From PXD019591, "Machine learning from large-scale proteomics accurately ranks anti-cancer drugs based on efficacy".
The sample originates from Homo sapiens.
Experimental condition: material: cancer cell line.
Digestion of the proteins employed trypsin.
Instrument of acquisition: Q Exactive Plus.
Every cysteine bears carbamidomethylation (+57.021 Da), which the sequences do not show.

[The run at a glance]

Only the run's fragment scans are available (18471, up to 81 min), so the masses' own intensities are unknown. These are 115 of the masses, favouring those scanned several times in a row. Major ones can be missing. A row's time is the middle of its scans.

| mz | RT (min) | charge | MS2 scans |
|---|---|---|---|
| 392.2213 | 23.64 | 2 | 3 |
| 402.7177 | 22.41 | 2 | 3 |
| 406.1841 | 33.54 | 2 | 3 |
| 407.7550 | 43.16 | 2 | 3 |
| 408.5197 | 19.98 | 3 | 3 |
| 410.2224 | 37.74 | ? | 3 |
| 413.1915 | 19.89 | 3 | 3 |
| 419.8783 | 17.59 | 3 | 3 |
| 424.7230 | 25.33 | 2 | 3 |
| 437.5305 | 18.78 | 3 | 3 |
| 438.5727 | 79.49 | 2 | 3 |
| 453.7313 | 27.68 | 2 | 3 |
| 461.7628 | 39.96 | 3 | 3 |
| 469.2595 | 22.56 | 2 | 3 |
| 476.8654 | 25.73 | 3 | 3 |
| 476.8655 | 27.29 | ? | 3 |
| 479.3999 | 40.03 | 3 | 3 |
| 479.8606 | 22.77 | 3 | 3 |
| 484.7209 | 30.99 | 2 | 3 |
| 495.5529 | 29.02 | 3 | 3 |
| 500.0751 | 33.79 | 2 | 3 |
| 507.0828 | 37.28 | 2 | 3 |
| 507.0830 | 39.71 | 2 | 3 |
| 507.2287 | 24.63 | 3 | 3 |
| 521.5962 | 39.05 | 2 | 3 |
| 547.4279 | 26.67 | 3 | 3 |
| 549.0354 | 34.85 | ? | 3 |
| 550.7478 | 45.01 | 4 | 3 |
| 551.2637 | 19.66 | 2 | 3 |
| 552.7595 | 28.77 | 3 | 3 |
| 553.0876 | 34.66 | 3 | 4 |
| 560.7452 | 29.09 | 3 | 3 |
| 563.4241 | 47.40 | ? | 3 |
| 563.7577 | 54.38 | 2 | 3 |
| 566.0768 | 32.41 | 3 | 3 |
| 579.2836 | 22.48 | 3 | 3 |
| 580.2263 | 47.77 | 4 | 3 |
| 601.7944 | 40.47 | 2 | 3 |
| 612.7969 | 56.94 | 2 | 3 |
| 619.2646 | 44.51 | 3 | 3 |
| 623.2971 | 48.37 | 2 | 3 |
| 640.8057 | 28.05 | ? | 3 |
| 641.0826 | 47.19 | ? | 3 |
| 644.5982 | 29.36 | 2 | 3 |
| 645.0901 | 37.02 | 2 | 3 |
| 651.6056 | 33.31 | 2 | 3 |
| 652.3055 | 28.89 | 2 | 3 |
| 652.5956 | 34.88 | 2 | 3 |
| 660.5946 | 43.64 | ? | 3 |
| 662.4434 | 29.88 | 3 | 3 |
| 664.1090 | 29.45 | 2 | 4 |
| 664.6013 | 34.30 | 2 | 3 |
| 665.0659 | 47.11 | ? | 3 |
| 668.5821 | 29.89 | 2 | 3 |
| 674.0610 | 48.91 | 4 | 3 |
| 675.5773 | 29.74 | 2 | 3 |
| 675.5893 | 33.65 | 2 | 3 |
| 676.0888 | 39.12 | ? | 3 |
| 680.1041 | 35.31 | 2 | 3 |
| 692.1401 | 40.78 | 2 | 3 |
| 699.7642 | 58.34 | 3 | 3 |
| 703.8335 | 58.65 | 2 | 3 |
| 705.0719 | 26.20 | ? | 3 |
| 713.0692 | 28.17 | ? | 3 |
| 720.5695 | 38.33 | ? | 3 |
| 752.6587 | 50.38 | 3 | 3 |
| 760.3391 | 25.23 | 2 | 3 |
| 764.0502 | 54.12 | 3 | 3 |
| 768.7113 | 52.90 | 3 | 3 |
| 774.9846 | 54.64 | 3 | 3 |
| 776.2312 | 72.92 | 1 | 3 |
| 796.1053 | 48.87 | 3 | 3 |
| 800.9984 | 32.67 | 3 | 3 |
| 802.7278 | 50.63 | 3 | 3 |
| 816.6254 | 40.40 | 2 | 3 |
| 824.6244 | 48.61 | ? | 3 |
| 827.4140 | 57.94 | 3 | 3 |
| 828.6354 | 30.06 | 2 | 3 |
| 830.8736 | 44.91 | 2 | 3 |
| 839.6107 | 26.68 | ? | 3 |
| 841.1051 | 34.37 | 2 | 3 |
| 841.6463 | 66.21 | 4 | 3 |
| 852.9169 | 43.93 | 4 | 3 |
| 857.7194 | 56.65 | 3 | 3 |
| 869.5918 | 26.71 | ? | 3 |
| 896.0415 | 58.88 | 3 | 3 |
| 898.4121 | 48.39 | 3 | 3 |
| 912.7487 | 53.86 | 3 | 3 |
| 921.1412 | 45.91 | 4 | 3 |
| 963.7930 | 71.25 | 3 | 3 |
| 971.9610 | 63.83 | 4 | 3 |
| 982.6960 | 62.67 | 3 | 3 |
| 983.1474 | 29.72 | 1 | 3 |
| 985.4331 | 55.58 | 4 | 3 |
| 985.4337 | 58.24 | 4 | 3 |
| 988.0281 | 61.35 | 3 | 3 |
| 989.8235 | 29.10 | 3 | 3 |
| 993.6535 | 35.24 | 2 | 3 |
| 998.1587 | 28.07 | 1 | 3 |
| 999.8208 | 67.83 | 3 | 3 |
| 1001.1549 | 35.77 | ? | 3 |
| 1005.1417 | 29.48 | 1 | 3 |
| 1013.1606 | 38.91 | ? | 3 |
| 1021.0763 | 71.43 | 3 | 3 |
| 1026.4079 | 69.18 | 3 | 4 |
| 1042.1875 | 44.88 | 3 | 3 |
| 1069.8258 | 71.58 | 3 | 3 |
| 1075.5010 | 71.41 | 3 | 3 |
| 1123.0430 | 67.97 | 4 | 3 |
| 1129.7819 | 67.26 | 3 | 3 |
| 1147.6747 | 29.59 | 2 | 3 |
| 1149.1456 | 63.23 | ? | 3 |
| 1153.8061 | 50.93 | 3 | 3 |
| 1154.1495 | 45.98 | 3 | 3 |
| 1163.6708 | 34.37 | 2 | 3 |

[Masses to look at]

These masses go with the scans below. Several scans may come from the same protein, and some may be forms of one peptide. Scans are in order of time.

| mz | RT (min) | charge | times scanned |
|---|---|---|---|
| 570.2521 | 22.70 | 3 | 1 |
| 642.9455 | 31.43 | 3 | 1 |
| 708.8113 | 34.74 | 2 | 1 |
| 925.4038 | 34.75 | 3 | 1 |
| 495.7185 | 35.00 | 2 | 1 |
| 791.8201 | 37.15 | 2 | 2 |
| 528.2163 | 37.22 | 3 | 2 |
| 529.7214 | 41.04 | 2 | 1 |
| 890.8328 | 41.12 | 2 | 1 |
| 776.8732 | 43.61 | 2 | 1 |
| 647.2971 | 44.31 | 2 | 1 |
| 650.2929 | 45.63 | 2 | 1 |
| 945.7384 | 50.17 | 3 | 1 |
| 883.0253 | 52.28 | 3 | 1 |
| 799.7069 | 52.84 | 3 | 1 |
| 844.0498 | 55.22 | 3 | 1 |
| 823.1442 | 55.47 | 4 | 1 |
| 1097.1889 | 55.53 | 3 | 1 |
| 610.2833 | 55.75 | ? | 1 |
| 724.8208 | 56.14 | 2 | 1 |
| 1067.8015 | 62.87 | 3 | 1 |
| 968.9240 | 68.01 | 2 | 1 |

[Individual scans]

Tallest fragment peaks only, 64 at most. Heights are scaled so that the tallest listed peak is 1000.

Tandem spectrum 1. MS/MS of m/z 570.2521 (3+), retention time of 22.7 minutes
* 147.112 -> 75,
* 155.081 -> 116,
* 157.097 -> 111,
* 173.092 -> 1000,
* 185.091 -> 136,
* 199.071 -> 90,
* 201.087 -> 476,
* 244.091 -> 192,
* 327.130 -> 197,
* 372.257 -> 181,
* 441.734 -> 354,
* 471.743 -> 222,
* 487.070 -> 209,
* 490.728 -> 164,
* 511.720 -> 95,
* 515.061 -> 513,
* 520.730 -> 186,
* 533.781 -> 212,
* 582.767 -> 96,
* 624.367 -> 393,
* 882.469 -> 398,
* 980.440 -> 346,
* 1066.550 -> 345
Fragment matches: 173.092 = a2; 201.087 = b2; 882.469 = y8-H3PO4; 441.734 = y8-H3PO4 2+; 980.440 = y8; 1066.550 = y10-H3PO4; 533.781 = y10-H3PO4 2+; 244.091 = int NE; 372.257 = y3; 490.728 = y8 2+; 185.091 = int PS; 157.097 = int PS-CO; 582.767 = y10 2+; 147.112 = y1
Possible sequences:
- AEDGATPSPSNET[Phospho]PKK (moderate)
- AEDGATPSPS[Phospho]NETPKK (very weak)

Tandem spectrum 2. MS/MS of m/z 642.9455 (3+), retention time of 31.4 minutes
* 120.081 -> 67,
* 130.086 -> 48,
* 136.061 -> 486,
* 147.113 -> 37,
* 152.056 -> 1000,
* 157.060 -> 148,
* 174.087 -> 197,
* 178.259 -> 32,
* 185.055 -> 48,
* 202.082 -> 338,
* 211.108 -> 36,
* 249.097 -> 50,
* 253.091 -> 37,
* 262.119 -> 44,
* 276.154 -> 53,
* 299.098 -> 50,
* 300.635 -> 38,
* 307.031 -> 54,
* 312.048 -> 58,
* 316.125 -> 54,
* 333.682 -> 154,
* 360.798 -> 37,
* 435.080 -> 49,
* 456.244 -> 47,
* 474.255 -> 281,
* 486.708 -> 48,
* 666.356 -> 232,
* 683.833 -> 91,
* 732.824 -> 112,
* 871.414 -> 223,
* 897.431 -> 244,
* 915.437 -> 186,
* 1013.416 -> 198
Fragment matches: 202.082 = b2; 474.255 = y4; 1013.416 = y9; 174.087 = a2; 915.437 = y9-H3PO4; 732.824 = y13 2+; 683.833 = y13-H3PO4 2+; 120.081 = Imm-F; 316.125 = b3; 276.154 = y2; 299.098 = b3-NH3; 185.055 = b2-NH3; 130.086 = y1-NH3; 456.244 = y4-H2O; 147.113 = y1
Possible sequences:
- NSNFSVQHPSSTS[Phospho]PTEK (weak)
- NSNFSVQHPSS[Phospho]TSPTEK (very weak)
- NSNFSVQHPSST[Phospho]SPTEK (very weak)
- NSNFSVQHPS[Phospho]STSPTEK (very weak)

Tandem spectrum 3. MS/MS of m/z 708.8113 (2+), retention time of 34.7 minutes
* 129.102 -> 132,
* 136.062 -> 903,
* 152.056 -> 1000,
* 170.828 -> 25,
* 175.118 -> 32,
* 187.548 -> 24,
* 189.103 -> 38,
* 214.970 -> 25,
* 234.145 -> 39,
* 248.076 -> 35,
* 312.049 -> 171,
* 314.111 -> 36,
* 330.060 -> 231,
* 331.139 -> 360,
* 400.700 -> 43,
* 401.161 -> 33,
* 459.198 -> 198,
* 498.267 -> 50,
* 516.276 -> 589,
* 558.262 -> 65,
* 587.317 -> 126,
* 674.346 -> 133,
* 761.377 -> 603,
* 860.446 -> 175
Fragment matches: no ion series assigned
Possible sequences: unidentified

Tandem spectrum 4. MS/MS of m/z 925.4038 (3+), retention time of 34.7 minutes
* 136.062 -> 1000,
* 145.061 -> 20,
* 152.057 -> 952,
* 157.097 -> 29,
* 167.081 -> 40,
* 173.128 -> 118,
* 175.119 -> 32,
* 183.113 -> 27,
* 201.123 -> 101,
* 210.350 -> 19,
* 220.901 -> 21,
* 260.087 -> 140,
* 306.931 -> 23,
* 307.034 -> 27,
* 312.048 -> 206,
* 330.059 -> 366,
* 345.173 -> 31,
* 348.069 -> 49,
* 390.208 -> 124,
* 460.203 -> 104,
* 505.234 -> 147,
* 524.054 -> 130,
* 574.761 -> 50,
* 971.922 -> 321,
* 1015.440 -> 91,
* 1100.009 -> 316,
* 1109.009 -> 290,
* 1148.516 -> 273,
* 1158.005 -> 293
Fragment matches: 971.922 = y17 2+; 1158.005 = y21 2+; 1109.009 = y21-H3PO4 2+; 1148.516 = y10; 505.234 = y4; 260.087 = int SGD; 390.208 = y3; 173.128 = a2; 460.203 = b5; 201.123 = b2; 1015.440 = y18 2+; 574.761 = y10 2+; 175.119 = y1; 345.173 = b4; 183.113 = b2-H2O
Possible sequences:
- LSSGDPSTSPSLSQTT[Phospho]PSKDTDDQSR (weak)
- LSSGDPSTSPSLS[Phospho]QTTPSKDTDDQSR (very weak)
- LSSGDPSTSPS[Phospho]LSQTTPSKDTDDQSR (very weak)
- LSSGDPSTSPSLSQT[Phospho]TPSKDTDDQSR (very weak)

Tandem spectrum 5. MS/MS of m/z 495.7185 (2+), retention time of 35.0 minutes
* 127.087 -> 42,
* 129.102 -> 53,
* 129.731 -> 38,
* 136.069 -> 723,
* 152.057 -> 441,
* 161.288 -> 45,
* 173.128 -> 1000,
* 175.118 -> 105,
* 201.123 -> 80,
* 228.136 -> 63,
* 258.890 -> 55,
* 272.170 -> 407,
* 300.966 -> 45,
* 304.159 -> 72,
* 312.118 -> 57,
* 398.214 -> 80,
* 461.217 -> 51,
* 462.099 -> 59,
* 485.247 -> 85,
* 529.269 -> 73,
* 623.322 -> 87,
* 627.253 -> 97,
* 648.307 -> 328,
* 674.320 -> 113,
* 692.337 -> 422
Fragment matches: 173.128 = a2; 692.337 = y6-H3PO4; 272.170 = y2; 175.118 = y1; 627.253 = y5; 201.123 = b2; 529.269 = y5-H3PO4
Possible sequences:
- SLYSTS[Phospho]PR (weak)
- SLYS[Phospho]TSPR (weak)

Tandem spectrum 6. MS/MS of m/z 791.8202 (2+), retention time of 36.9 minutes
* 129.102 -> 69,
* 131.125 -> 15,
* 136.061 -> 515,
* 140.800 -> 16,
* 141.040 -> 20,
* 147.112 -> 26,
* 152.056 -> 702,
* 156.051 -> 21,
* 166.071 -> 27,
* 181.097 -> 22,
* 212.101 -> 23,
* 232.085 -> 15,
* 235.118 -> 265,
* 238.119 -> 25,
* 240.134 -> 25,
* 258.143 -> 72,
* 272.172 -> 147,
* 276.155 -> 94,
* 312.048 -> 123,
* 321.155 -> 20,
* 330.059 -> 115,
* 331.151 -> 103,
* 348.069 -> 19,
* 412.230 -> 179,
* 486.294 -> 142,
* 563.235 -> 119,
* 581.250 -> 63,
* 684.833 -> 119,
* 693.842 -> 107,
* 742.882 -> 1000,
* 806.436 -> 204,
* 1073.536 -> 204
Fragment matches: 235.118 = b2; 806.436 = y8-H3PO4; 486.294 = y4; 331.151 = b3-H2O; 276.155 = y2; 258.143 = y2-H2O; 129.102 = y1-H2O; 581.250 = b5-H3PO4; 147.112 = y1
Possible sequences:
- HPNYS[Phospho]PPGS[Phospho]PIEK (strong)

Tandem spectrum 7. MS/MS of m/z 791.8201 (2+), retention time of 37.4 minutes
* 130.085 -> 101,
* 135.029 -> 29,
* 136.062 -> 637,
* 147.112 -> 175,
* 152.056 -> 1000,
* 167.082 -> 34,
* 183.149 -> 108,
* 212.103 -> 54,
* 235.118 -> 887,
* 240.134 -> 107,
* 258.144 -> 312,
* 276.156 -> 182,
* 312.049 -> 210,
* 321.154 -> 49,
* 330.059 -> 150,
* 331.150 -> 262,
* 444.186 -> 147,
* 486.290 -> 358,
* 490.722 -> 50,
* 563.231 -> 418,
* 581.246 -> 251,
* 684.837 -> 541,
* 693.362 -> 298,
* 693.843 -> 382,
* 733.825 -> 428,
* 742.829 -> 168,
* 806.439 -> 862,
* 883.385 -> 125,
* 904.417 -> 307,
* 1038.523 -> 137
The same precursor as scan 6. The peaks in common include that scan's b2, y1, y2 and y4.
Fragment matches: 235.118 = b2; 806.439 = y8-H3PO4; 486.290 = y4; 258.144 = y2-H2O; 904.417 = y8; 331.150 = b3-H2O; 581.246 = b5-H3PO4; 276.156 = y2; 147.112 = y1; 742.829 = parent-H3PO4 2+; 130.085 = y1-NH3; 212.103 = int PN
Possible sequences:
- HPNYS[Phospho]PPGS[Phospho]PIEK (strong)

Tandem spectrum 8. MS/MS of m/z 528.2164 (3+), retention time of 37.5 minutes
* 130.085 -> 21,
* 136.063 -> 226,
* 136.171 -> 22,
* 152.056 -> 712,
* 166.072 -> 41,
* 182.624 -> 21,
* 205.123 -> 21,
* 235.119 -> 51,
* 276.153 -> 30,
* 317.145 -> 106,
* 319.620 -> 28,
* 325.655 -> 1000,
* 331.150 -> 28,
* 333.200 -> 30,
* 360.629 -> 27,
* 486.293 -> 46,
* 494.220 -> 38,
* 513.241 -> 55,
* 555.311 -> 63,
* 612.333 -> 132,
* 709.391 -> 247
The same neutral mass as scan 6, in a different charge state. Recurring here: that scan's b2, y2 and y4.
Fragment matches: 709.391 = y7-H3PO4; 612.333 = y6-H3PO4; 555.311 = y5-H3PO4; 235.119 = b2; 486.293 = y4; 494.220 = b4-H2O; 276.153 = y2; 331.150 = b3-H2O; 130.085 = y1-NH3
Possible sequences:
- HPNYS[Phospho]PPGS[Phospho]PIEK (very strong)

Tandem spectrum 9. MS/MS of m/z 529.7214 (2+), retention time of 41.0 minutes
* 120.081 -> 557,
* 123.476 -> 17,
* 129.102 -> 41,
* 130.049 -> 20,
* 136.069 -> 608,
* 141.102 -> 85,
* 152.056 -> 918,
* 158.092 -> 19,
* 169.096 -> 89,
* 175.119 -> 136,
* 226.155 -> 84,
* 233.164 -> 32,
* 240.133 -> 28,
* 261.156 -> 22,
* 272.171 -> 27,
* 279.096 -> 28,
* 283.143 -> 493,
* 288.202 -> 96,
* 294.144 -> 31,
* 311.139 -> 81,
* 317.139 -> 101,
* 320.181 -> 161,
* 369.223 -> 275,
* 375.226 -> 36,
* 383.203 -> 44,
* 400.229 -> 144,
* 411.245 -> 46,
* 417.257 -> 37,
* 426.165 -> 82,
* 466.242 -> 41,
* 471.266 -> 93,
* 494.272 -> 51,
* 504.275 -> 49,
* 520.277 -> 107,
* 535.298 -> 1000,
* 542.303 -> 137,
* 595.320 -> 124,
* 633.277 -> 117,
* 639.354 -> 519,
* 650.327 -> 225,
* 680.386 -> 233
Fragment matches: 535.298 = y5-H3PO4; 120.081 = Imm-F; 283.143 = a2; 369.223 = y3; 650.327 = y6-H3PO4; 175.119 = y1; 633.277 = y5; 317.139 = y5 2+; 426.165 = b3; 311.139 = b2; 279.096 = int YD; 272.171 = y2; 158.092 = y1-NH3
Possible sequences:
- FYDPS[Phospho]PPR (very strong)

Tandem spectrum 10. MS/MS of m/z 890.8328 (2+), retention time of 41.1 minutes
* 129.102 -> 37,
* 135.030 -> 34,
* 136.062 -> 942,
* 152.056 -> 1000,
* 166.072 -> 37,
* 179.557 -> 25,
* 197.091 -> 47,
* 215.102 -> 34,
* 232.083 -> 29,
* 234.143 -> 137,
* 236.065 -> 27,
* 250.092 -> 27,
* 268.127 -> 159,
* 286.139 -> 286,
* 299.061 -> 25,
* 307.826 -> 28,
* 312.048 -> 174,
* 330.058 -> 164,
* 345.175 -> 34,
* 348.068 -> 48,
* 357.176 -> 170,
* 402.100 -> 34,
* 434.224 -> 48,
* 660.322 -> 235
Fragment matches: 286.139 = b3; 660.322 = y6; 357.176 = b4; 268.127 = b3-H2O; 234.143 = y2; 434.224 = y4; 197.091 = b2-H2O; 129.102 = y1-H2O; 345.175 = y3-H2O; 215.102 = b2
Possible sequences:
- [Acetyl]-ATAAETS[Phospho]AS[Phospho]EPEAESK (weak)
- [Acetyl]-ATAAET[Phospho]SAS[Phospho]EPEAESK (very weak)
- [Acetyl]-ATAAET[Phospho]S[Phospho]ASEPEAESK (very weak)

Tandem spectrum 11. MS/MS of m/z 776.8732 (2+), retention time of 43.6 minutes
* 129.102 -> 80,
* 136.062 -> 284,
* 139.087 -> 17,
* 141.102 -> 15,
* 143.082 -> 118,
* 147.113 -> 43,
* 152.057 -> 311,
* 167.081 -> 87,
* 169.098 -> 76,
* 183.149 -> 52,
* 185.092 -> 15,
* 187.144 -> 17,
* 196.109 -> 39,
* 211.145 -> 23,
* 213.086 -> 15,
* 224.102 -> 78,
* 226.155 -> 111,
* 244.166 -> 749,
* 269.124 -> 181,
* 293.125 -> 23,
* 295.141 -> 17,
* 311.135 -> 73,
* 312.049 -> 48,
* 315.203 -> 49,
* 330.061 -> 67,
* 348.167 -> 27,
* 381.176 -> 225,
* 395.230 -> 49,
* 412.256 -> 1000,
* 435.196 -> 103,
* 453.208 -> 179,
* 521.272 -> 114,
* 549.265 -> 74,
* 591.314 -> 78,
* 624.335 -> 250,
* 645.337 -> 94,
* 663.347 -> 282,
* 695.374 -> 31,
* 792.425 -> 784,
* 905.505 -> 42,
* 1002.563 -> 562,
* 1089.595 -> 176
Fragment matches: 412.256 = y4; 792.425 = y8; 244.166 = y2; 1002.563 = y10; 663.347 = b8-H3PO4; 624.335 = y6; 381.176 = int PAPD; 269.124 = b4-H3PO4; 453.208 = b6-H3PO4; 1089.595 = y11; 143.082 = b2; 226.155 = y2-H2O; 167.081 = int PS-H2O; 129.102 = y1-H2O; 591.314 = int PLPAPD; 169.098 = int PA; 549.265 = int PAPDPA; 183.149 = int PL-CO; 395.230 = y4-NH3; 315.203 = y3; 147.113 = y1; 905.505 = y9; 695.374 = y7; 211.145 = int PL; 141.102 = int PA-CO; 213.086 = int PD; 185.092 = int PS
Possible sequences:
- AAGS[Phospho]PSPLPAPDPAPK (very strong)

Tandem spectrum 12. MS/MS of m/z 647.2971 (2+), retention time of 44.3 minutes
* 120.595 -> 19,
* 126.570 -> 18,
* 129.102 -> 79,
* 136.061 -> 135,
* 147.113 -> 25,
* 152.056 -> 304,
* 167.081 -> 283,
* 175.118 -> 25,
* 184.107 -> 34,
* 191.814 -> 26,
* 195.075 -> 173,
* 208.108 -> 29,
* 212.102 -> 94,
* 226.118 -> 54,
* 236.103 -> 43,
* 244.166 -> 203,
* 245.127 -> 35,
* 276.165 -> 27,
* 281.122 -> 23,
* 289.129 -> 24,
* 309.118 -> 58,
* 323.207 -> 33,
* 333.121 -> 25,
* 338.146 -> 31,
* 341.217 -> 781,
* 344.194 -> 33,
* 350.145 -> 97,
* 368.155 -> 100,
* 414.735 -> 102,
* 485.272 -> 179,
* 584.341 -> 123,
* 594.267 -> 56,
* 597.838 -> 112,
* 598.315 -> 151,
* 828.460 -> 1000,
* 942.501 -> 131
Fragment matches: 828.460 = y8; 341.217 = y3; 244.166 = y2; 485.272 = y5; 598.315 = parent-H3PO4 2+; 942.501 = y9; 584.341 = y6; 414.735 = y8 2+; 368.155 = b4-H3PO4; 212.102 = int PN; 129.102 = y1-H2O; 245.127 = int PF; 184.107 = int PN-CO; 323.207 = y3-H2O; 344.194 = int PFV; 147.113 = y1
Possible sequences:
- SS[Phospho]PNPFVGSPPK (strong)
- S[Phospho]SPNPFVGSPPK (very weak)

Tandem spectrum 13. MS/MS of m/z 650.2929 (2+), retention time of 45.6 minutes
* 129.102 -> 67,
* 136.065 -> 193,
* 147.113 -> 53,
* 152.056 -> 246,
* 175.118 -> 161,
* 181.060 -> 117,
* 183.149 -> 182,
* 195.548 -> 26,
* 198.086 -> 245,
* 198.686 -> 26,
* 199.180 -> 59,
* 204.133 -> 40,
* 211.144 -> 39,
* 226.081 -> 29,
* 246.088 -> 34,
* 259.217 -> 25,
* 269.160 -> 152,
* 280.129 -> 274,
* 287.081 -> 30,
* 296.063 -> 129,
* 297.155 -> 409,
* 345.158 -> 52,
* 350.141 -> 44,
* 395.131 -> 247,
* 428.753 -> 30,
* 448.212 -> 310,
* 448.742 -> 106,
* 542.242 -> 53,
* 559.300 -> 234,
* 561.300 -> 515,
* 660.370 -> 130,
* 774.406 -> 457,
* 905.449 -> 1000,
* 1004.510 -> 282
Fragment matches: 905.449 = y8; 561.300 = y5; 774.406 = y7; 297.155 = b3-H3PO4; 448.212 = y4; 1004.510 = y9; 395.131 = b3; 198.086 = b2-H3PO4; 175.118 = y1; 660.370 = y6; 296.063 = b2; 542.242 = b5-H3PO4; 345.158 = int VMN; 246.088 = int MN
Possible sequences:
- S[Phospho]QVMNVIGSER (very strong)

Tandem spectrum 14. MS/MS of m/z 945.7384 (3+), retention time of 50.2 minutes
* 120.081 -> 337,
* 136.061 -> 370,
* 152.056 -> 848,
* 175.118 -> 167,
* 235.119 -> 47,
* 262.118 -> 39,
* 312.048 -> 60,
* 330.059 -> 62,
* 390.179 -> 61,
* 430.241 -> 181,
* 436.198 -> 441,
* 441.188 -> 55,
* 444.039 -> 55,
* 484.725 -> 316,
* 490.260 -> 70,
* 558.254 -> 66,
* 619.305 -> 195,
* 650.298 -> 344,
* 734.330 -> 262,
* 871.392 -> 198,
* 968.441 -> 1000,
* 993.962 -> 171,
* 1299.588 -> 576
Fragment matches: 968.441 = y8; 1299.588 = y11; 436.198 = y7 2+; 650.298 = y11 2+; 120.081 = Imm-F; 484.725 = y8 2+; 734.330 = y6; 871.392 = y7; 619.305 = y5; 993.962 = y18 2+; 175.118 = y1; 490.260 = y4; 558.254 = y9 2+; 390.179 = b4; 235.119 = int PH; 262.118 = int FN
Possible sequences:
- AGFNYES[Phospho]PSKGGNFPSFPHDEVTDR (strong)

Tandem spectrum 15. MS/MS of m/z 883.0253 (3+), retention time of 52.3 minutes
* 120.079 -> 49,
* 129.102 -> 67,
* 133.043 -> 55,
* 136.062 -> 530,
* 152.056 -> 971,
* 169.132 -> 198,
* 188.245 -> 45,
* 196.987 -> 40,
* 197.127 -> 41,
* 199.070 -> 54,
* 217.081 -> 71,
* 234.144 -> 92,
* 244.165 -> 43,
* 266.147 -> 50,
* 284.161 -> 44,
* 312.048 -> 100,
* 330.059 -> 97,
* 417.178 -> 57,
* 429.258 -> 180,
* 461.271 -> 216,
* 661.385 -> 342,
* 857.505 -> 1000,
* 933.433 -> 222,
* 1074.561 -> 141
Fragment matches: 857.505 = y8; 661.385 = y6; 461.271 = y4; 169.132 = int PV-CO; 429.258 = y8 2+; 1074.561 = y10; 234.144 = y2; 217.081 = int ES; 129.102 = y1-H2O; 133.043 = Imm-C(cam); 199.070 = int ES-H2O; 266.147 = int PVS-H2O; 284.161 = int PVS; 197.127 = int PV
Possible sequences:
- SDIS[Phospho]DQEEDEESEGCPVSINLSK (very weak)
- S[Phospho]DISDQEEDEESEGCPVSINLSK (very weak)
- SDISDQEEDEES[Phospho]EGCPVSINLSK (very weak)

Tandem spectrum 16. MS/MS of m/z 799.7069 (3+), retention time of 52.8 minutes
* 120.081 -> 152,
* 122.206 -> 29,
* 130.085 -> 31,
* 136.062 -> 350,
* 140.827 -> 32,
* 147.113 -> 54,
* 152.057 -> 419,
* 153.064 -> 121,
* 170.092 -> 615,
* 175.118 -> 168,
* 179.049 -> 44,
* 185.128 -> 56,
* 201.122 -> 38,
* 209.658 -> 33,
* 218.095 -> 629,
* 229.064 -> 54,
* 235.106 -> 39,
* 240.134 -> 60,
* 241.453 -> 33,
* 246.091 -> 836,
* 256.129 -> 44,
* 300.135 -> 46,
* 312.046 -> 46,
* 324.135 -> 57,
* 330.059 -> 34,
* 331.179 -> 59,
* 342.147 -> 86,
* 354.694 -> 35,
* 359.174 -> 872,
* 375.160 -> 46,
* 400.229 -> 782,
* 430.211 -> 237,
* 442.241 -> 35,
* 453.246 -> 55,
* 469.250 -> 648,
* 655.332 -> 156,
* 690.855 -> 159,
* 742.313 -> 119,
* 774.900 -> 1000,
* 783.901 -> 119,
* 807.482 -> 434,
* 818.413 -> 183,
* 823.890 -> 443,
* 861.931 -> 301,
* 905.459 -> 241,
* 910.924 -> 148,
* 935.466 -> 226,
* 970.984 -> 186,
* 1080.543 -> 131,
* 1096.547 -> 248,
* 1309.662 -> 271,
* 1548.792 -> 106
Fragment matches: 774.900 = y15-H3PO4 2+; 359.174 = b3; 246.091 = b2; 400.229 = y3; 469.250 = y4-H3PO4; 218.095 = a2; 823.890 = y15 2+; 807.482 = y7-H3PO4; 861.931 = y17-H3PO4 2+; 1309.662 = y12-H3PO4; 1096.547 = y9-H3PO4; 905.459 = y7; 430.211 = b4; 935.466 = y18-H3PO4 2+; 970.984 = y19-H3PO4 2+; 818.413 = y16-H3PO4 2+; 175.118 = y1; 690.855 = y13-H3PO4 2+; 655.332 = y12-H3PO4 2+; 120.081 = Imm-F; 910.924 = y17 2+; 1548.792 = y15-H3PO4; 342.147 = b3-NH3; 240.134 = int PAA; 331.179 = a3; 185.128 = int LA; 453.246 = int PAAGGV; 229.064 = b2-NH3; 256.129 = int SPA; 235.106 = int FS
Possible sequences:
- NMLAFSSPAAGGVCEPLKS[Phospho]PQR (very strong)

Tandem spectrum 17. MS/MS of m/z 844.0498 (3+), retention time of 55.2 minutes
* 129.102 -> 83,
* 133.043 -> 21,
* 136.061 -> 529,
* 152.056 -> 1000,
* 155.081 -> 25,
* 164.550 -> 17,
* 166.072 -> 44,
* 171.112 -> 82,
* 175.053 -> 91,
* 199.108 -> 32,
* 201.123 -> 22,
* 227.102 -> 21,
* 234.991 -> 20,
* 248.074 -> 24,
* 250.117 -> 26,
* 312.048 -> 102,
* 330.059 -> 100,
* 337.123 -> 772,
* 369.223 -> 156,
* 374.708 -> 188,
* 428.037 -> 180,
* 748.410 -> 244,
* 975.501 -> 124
Fragment matches: 748.410 = y7; 374.708 = y7 2+; 369.223 = y3; 975.501 = y10-H3PO4; 171.112 = a2; 199.108 = b2; 133.043 = Imm-C(cam)
Possible sequences:
- TPPDTTFPEPTCLS[Phospho]ASPPNAPPR (very weak)

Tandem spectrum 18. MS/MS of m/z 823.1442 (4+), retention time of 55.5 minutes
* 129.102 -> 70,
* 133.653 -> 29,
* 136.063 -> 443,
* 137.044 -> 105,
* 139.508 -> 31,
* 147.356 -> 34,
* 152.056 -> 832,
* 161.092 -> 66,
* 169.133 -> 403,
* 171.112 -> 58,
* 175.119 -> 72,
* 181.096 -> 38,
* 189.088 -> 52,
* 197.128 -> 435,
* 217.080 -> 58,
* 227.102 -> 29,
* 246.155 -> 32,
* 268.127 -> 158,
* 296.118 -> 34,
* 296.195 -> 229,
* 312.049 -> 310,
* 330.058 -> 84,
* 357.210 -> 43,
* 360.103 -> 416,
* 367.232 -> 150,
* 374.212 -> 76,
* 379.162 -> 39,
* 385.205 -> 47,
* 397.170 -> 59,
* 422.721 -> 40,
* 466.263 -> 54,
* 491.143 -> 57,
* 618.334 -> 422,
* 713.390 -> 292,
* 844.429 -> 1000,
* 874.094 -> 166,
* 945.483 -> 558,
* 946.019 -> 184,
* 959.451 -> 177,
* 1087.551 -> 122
Fragment matches: 844.429 = y7; 618.334 = y5; 296.195 = int PVV; 959.451 = y8; 268.127 = b3-H2O; 367.232 = int PVVA; 1087.551 = y9; 175.119 = y1; 161.092 = a2; 466.263 = b5-H2O; 189.088 = b2; 385.205 = b4; 357.210 = a4; 422.721 = y7 2+
Possible sequences:
- TSPVVAPTS[Phospho]EPSS[Phospho]PLHTQLLKDPEPAFQR (very weak)
- TSPVVAPTSEPS[Phospho]S[Phospho]PLHTQLLKDPEPAFQR (very weak)
- TSPVVAPTSEPSS[Phospho]PLHT[Phospho]QLLKDPEPAFQR (very weak)
- TSPVVAPT[Phospho]SEPSS[Phospho]PLHTQLLKDPEPAFQR (very weak)

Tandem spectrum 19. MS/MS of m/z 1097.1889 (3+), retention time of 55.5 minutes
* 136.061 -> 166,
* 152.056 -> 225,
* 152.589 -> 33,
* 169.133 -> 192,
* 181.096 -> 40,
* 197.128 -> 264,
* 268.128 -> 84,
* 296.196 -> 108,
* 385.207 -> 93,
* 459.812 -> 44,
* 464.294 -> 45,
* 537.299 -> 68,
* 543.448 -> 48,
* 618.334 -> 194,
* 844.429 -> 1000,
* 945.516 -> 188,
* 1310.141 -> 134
Fragment matches: 844.429 = y7; 197.128 = int PV; 618.334 = y5; 169.133 = int PV-CO; 945.516 = y16 2+; 296.196 = int PVV; 385.207 = b4; 268.128 = b3-H2O; 537.299 = b6-H2O
Possible sequences:
- TSPVVAPTS[Phospho]EPSS[Phospho]PLHTQLLKDPEPAFQR (very weak)
- TS[Phospho]PVVAPTSEPSS[Phospho]PLHTQLLKDPEPAFQR (very weak)
- TSPVVAPTSEPS[Phospho]S[Phospho]PLHTQLLKDPEPAFQR (very weak)
- TSPVVAPT[Phospho]SEPSS[Phospho]PLHTQLLKDPEPAFQR (very weak)

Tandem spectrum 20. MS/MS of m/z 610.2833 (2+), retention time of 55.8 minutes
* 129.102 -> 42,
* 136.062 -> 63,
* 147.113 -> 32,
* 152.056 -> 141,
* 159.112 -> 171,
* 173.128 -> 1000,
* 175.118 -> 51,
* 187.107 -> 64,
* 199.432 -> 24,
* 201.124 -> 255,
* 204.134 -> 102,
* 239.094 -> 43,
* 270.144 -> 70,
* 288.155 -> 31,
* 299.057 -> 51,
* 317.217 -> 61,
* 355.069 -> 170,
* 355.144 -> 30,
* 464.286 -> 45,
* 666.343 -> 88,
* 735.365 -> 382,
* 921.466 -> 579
Fragment matches: 173.128 = a2; 921.466 = y9-H3PO4; 735.365 = y7-H3PO4; 201.124 = b2; 204.134 = y2; 666.343 = y6; 270.144 = b3-H2O; 187.107 = y2-NH3; 317.217 = y3; 464.286 = y4; 129.102 = y1-H2O; 147.113 = y1; 288.155 = b3
Possible sequences:
- SLSVS[Phospho]SDFLGK (moderate)
- SLSVSS[Phospho]DFLGK (very weak)

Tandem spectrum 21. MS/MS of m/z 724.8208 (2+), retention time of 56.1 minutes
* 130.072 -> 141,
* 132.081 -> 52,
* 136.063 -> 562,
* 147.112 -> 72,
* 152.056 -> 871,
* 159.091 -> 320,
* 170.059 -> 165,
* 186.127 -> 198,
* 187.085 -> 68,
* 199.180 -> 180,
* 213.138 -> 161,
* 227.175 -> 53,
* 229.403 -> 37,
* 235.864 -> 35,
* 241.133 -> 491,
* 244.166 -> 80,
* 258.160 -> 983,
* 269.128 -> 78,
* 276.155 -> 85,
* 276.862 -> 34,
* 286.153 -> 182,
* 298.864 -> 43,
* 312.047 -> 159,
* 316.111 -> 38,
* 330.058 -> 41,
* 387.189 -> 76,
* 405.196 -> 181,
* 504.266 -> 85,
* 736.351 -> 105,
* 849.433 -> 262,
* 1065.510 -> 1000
Fragment matches: 1065.510 = y9-H3PO4; 258.160 = a2; 159.091 = Imm-W; 849.433 = y7-H3PO4; 286.153 = b2; 405.196 = y3; 736.351 = y6-H3PO4; 276.155 = y2; 504.266 = y4; 387.189 = y3-H2O; 147.112 = y1
Possible sequences:
- WVSELS[Phospho]YVEEK (very strong)

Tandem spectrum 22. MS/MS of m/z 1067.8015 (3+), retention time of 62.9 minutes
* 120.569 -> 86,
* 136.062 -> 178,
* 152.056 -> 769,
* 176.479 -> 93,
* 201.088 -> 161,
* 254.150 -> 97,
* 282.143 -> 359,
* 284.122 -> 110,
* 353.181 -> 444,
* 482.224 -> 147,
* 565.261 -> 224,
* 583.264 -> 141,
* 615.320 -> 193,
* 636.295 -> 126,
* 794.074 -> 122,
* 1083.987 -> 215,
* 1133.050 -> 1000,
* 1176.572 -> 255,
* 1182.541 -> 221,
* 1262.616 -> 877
Fragment matches: 353.181 = b4; 282.143 = b3; 565.261 = b6-H2O; 1083.987 = y19-H3PO4 2+; 615.320 = y5; 482.224 = b5; 636.295 = b7-H2O; 254.150 = a3
Possible sequences:
- [Gln->pyro-Glu]-QGLAETASPVAVSLRSDGS[Phospho]ENLCT[Phospho]PQQSR (very weak)
- [Gln->pyro-Glu]-QGLAETASPVAVSLRS[Phospho]DGSENLCT[Phospho]PQQSR (very weak)
- [Gln->pyro-Glu]-QGLAETASPVAVS[Phospho]LRSDGSENLCT[Phospho]PQQSR (very weak)
- [Gln->pyro-Glu]-QGLAETAS[Phospho]PVAVSLRSDGSENLCT[Phospho]PQQSR (very weak)

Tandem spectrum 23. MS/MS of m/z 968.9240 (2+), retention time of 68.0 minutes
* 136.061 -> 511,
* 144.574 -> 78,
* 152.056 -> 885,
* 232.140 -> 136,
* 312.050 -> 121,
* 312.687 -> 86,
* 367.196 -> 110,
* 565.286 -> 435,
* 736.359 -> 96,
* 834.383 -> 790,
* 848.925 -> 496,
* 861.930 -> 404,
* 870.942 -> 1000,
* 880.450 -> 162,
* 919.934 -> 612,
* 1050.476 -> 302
Fragment matches: 834.383 = y7; 919.934 = parent-H3PO4 2+; 565.286 = y4; 1050.476 = y9-H3PO4; 232.140 = y2; 367.196 = b4-H3PO4
Possible sequences:
- T[Phospho]PVSPVKFS[Phospho]PGDFWGR (moderate)
- TPVS[Phospho]PVKFS[Phospho]PGDFWGR (very weak)

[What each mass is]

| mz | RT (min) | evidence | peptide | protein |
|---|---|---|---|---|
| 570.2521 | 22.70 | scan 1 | AEDGATPSPSNET[Phospho]PKK (site uncertain) | MARCKS |
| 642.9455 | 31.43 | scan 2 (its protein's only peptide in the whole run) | NSNFSVQHPSSTS[Phospho]PTEK (site uncertain) | ERCC6 (rests on one peptide) |
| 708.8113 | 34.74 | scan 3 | unknown | - |
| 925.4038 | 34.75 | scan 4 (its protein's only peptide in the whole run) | LSSGDPSTSPSLSQTT[Phospho]PSKDTDDQSR (site uncertain) | EYA3 (rests on one peptide) |
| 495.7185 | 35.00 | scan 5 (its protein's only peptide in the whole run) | SLYSTS[Phospho]PR (site uncertain) | GRIP1 (rests on one peptide) |
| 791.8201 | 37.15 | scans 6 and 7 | HPNYS[Phospho]PPGS[Phospho]PIEK | TRPS1 |
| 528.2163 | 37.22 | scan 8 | HPNYS[Phospho]PPGS[Phospho]PIEK | TRPS1 |
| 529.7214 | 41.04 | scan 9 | FYDPS[Phospho]PPR | CCDC88A |
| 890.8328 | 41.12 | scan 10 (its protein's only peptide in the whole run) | [Acetyl]-ATAAETS[Phospho]AS[Phospho]EPEAESK (site uncertain) | SART3 (rests on one peptide) |
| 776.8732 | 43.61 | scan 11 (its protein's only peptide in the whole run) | AAGS[Phospho]PSPLPAPDPAPK | ASPSCR1 (rests on one peptide) |
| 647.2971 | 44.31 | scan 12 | SS[Phospho]PNPFVGSPPK (site uncertain) | DAB2 |
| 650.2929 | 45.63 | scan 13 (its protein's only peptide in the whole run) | S[Phospho]QVMNVIGSER | DOCK1 (rests on one peptide) |
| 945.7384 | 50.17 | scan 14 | AGFNYES[Phospho]PSKGGNFPSFPHDEVTDR | TRPS1 |
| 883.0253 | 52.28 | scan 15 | SDIS[Phospho]DQEEDEESEGCPVSINLSK (only a guess) | PCM1, if the peptide is right |
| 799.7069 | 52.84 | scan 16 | NMLAFSSPAAGGVCEPLKS[Phospho]PQR | TRPS1 |
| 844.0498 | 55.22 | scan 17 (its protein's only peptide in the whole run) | TPPDTTFPEPTCLS[Phospho]ASPPNAPPR (only a guess) | ARHGAP10, if the peptide is right (rests on one peptide) |
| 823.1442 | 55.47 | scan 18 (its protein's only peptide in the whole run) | TSPVVAPTS[Phospho]EPSS[Phospho]PLHTQLLKDPEPAFQR (only a guess) | SRGAP2, if the peptide is right (rests on one peptide) |
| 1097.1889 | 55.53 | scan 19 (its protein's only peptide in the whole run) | TSPVVAPTS[Phospho]EPSS[Phospho]PLHTQLLKDPEPAFQR (only a guess) | SRGAP2, if the peptide is right (rests on one peptide) |
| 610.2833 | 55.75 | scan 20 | SLSVS[Phospho]SDFLGK (site uncertain) | CCDC88A |
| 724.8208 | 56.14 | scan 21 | WVSELS[Phospho]YVEEK | PCM1 |
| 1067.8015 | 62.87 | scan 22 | [Gln->pyro-Glu]-QGLAETASPVAVSLRSDGS[Phospho]ENLCT[Phospho]PQQSR (only a guess) | PCM1, if the peptide is right |
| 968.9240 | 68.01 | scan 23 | T[Phospho]PVSPVKFS[Phospho]PGDFWGR (site uncertain) | RPS6KB1 |

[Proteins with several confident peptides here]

- Scans 6, 7, 8, 14 and 16: 3 peptides of Zinc finger transcription factor Trps1 (TRPS1, Q9UHF7). These scans cover residues 84-130 and 1077-1089 of its 1281 residues.
- Scans 9 and 20: 2 peptides of Girdin (CCDC88A, Q3V6T2). These scans cover residues 1383-1390 and 1713-1723 of its 1871 residues.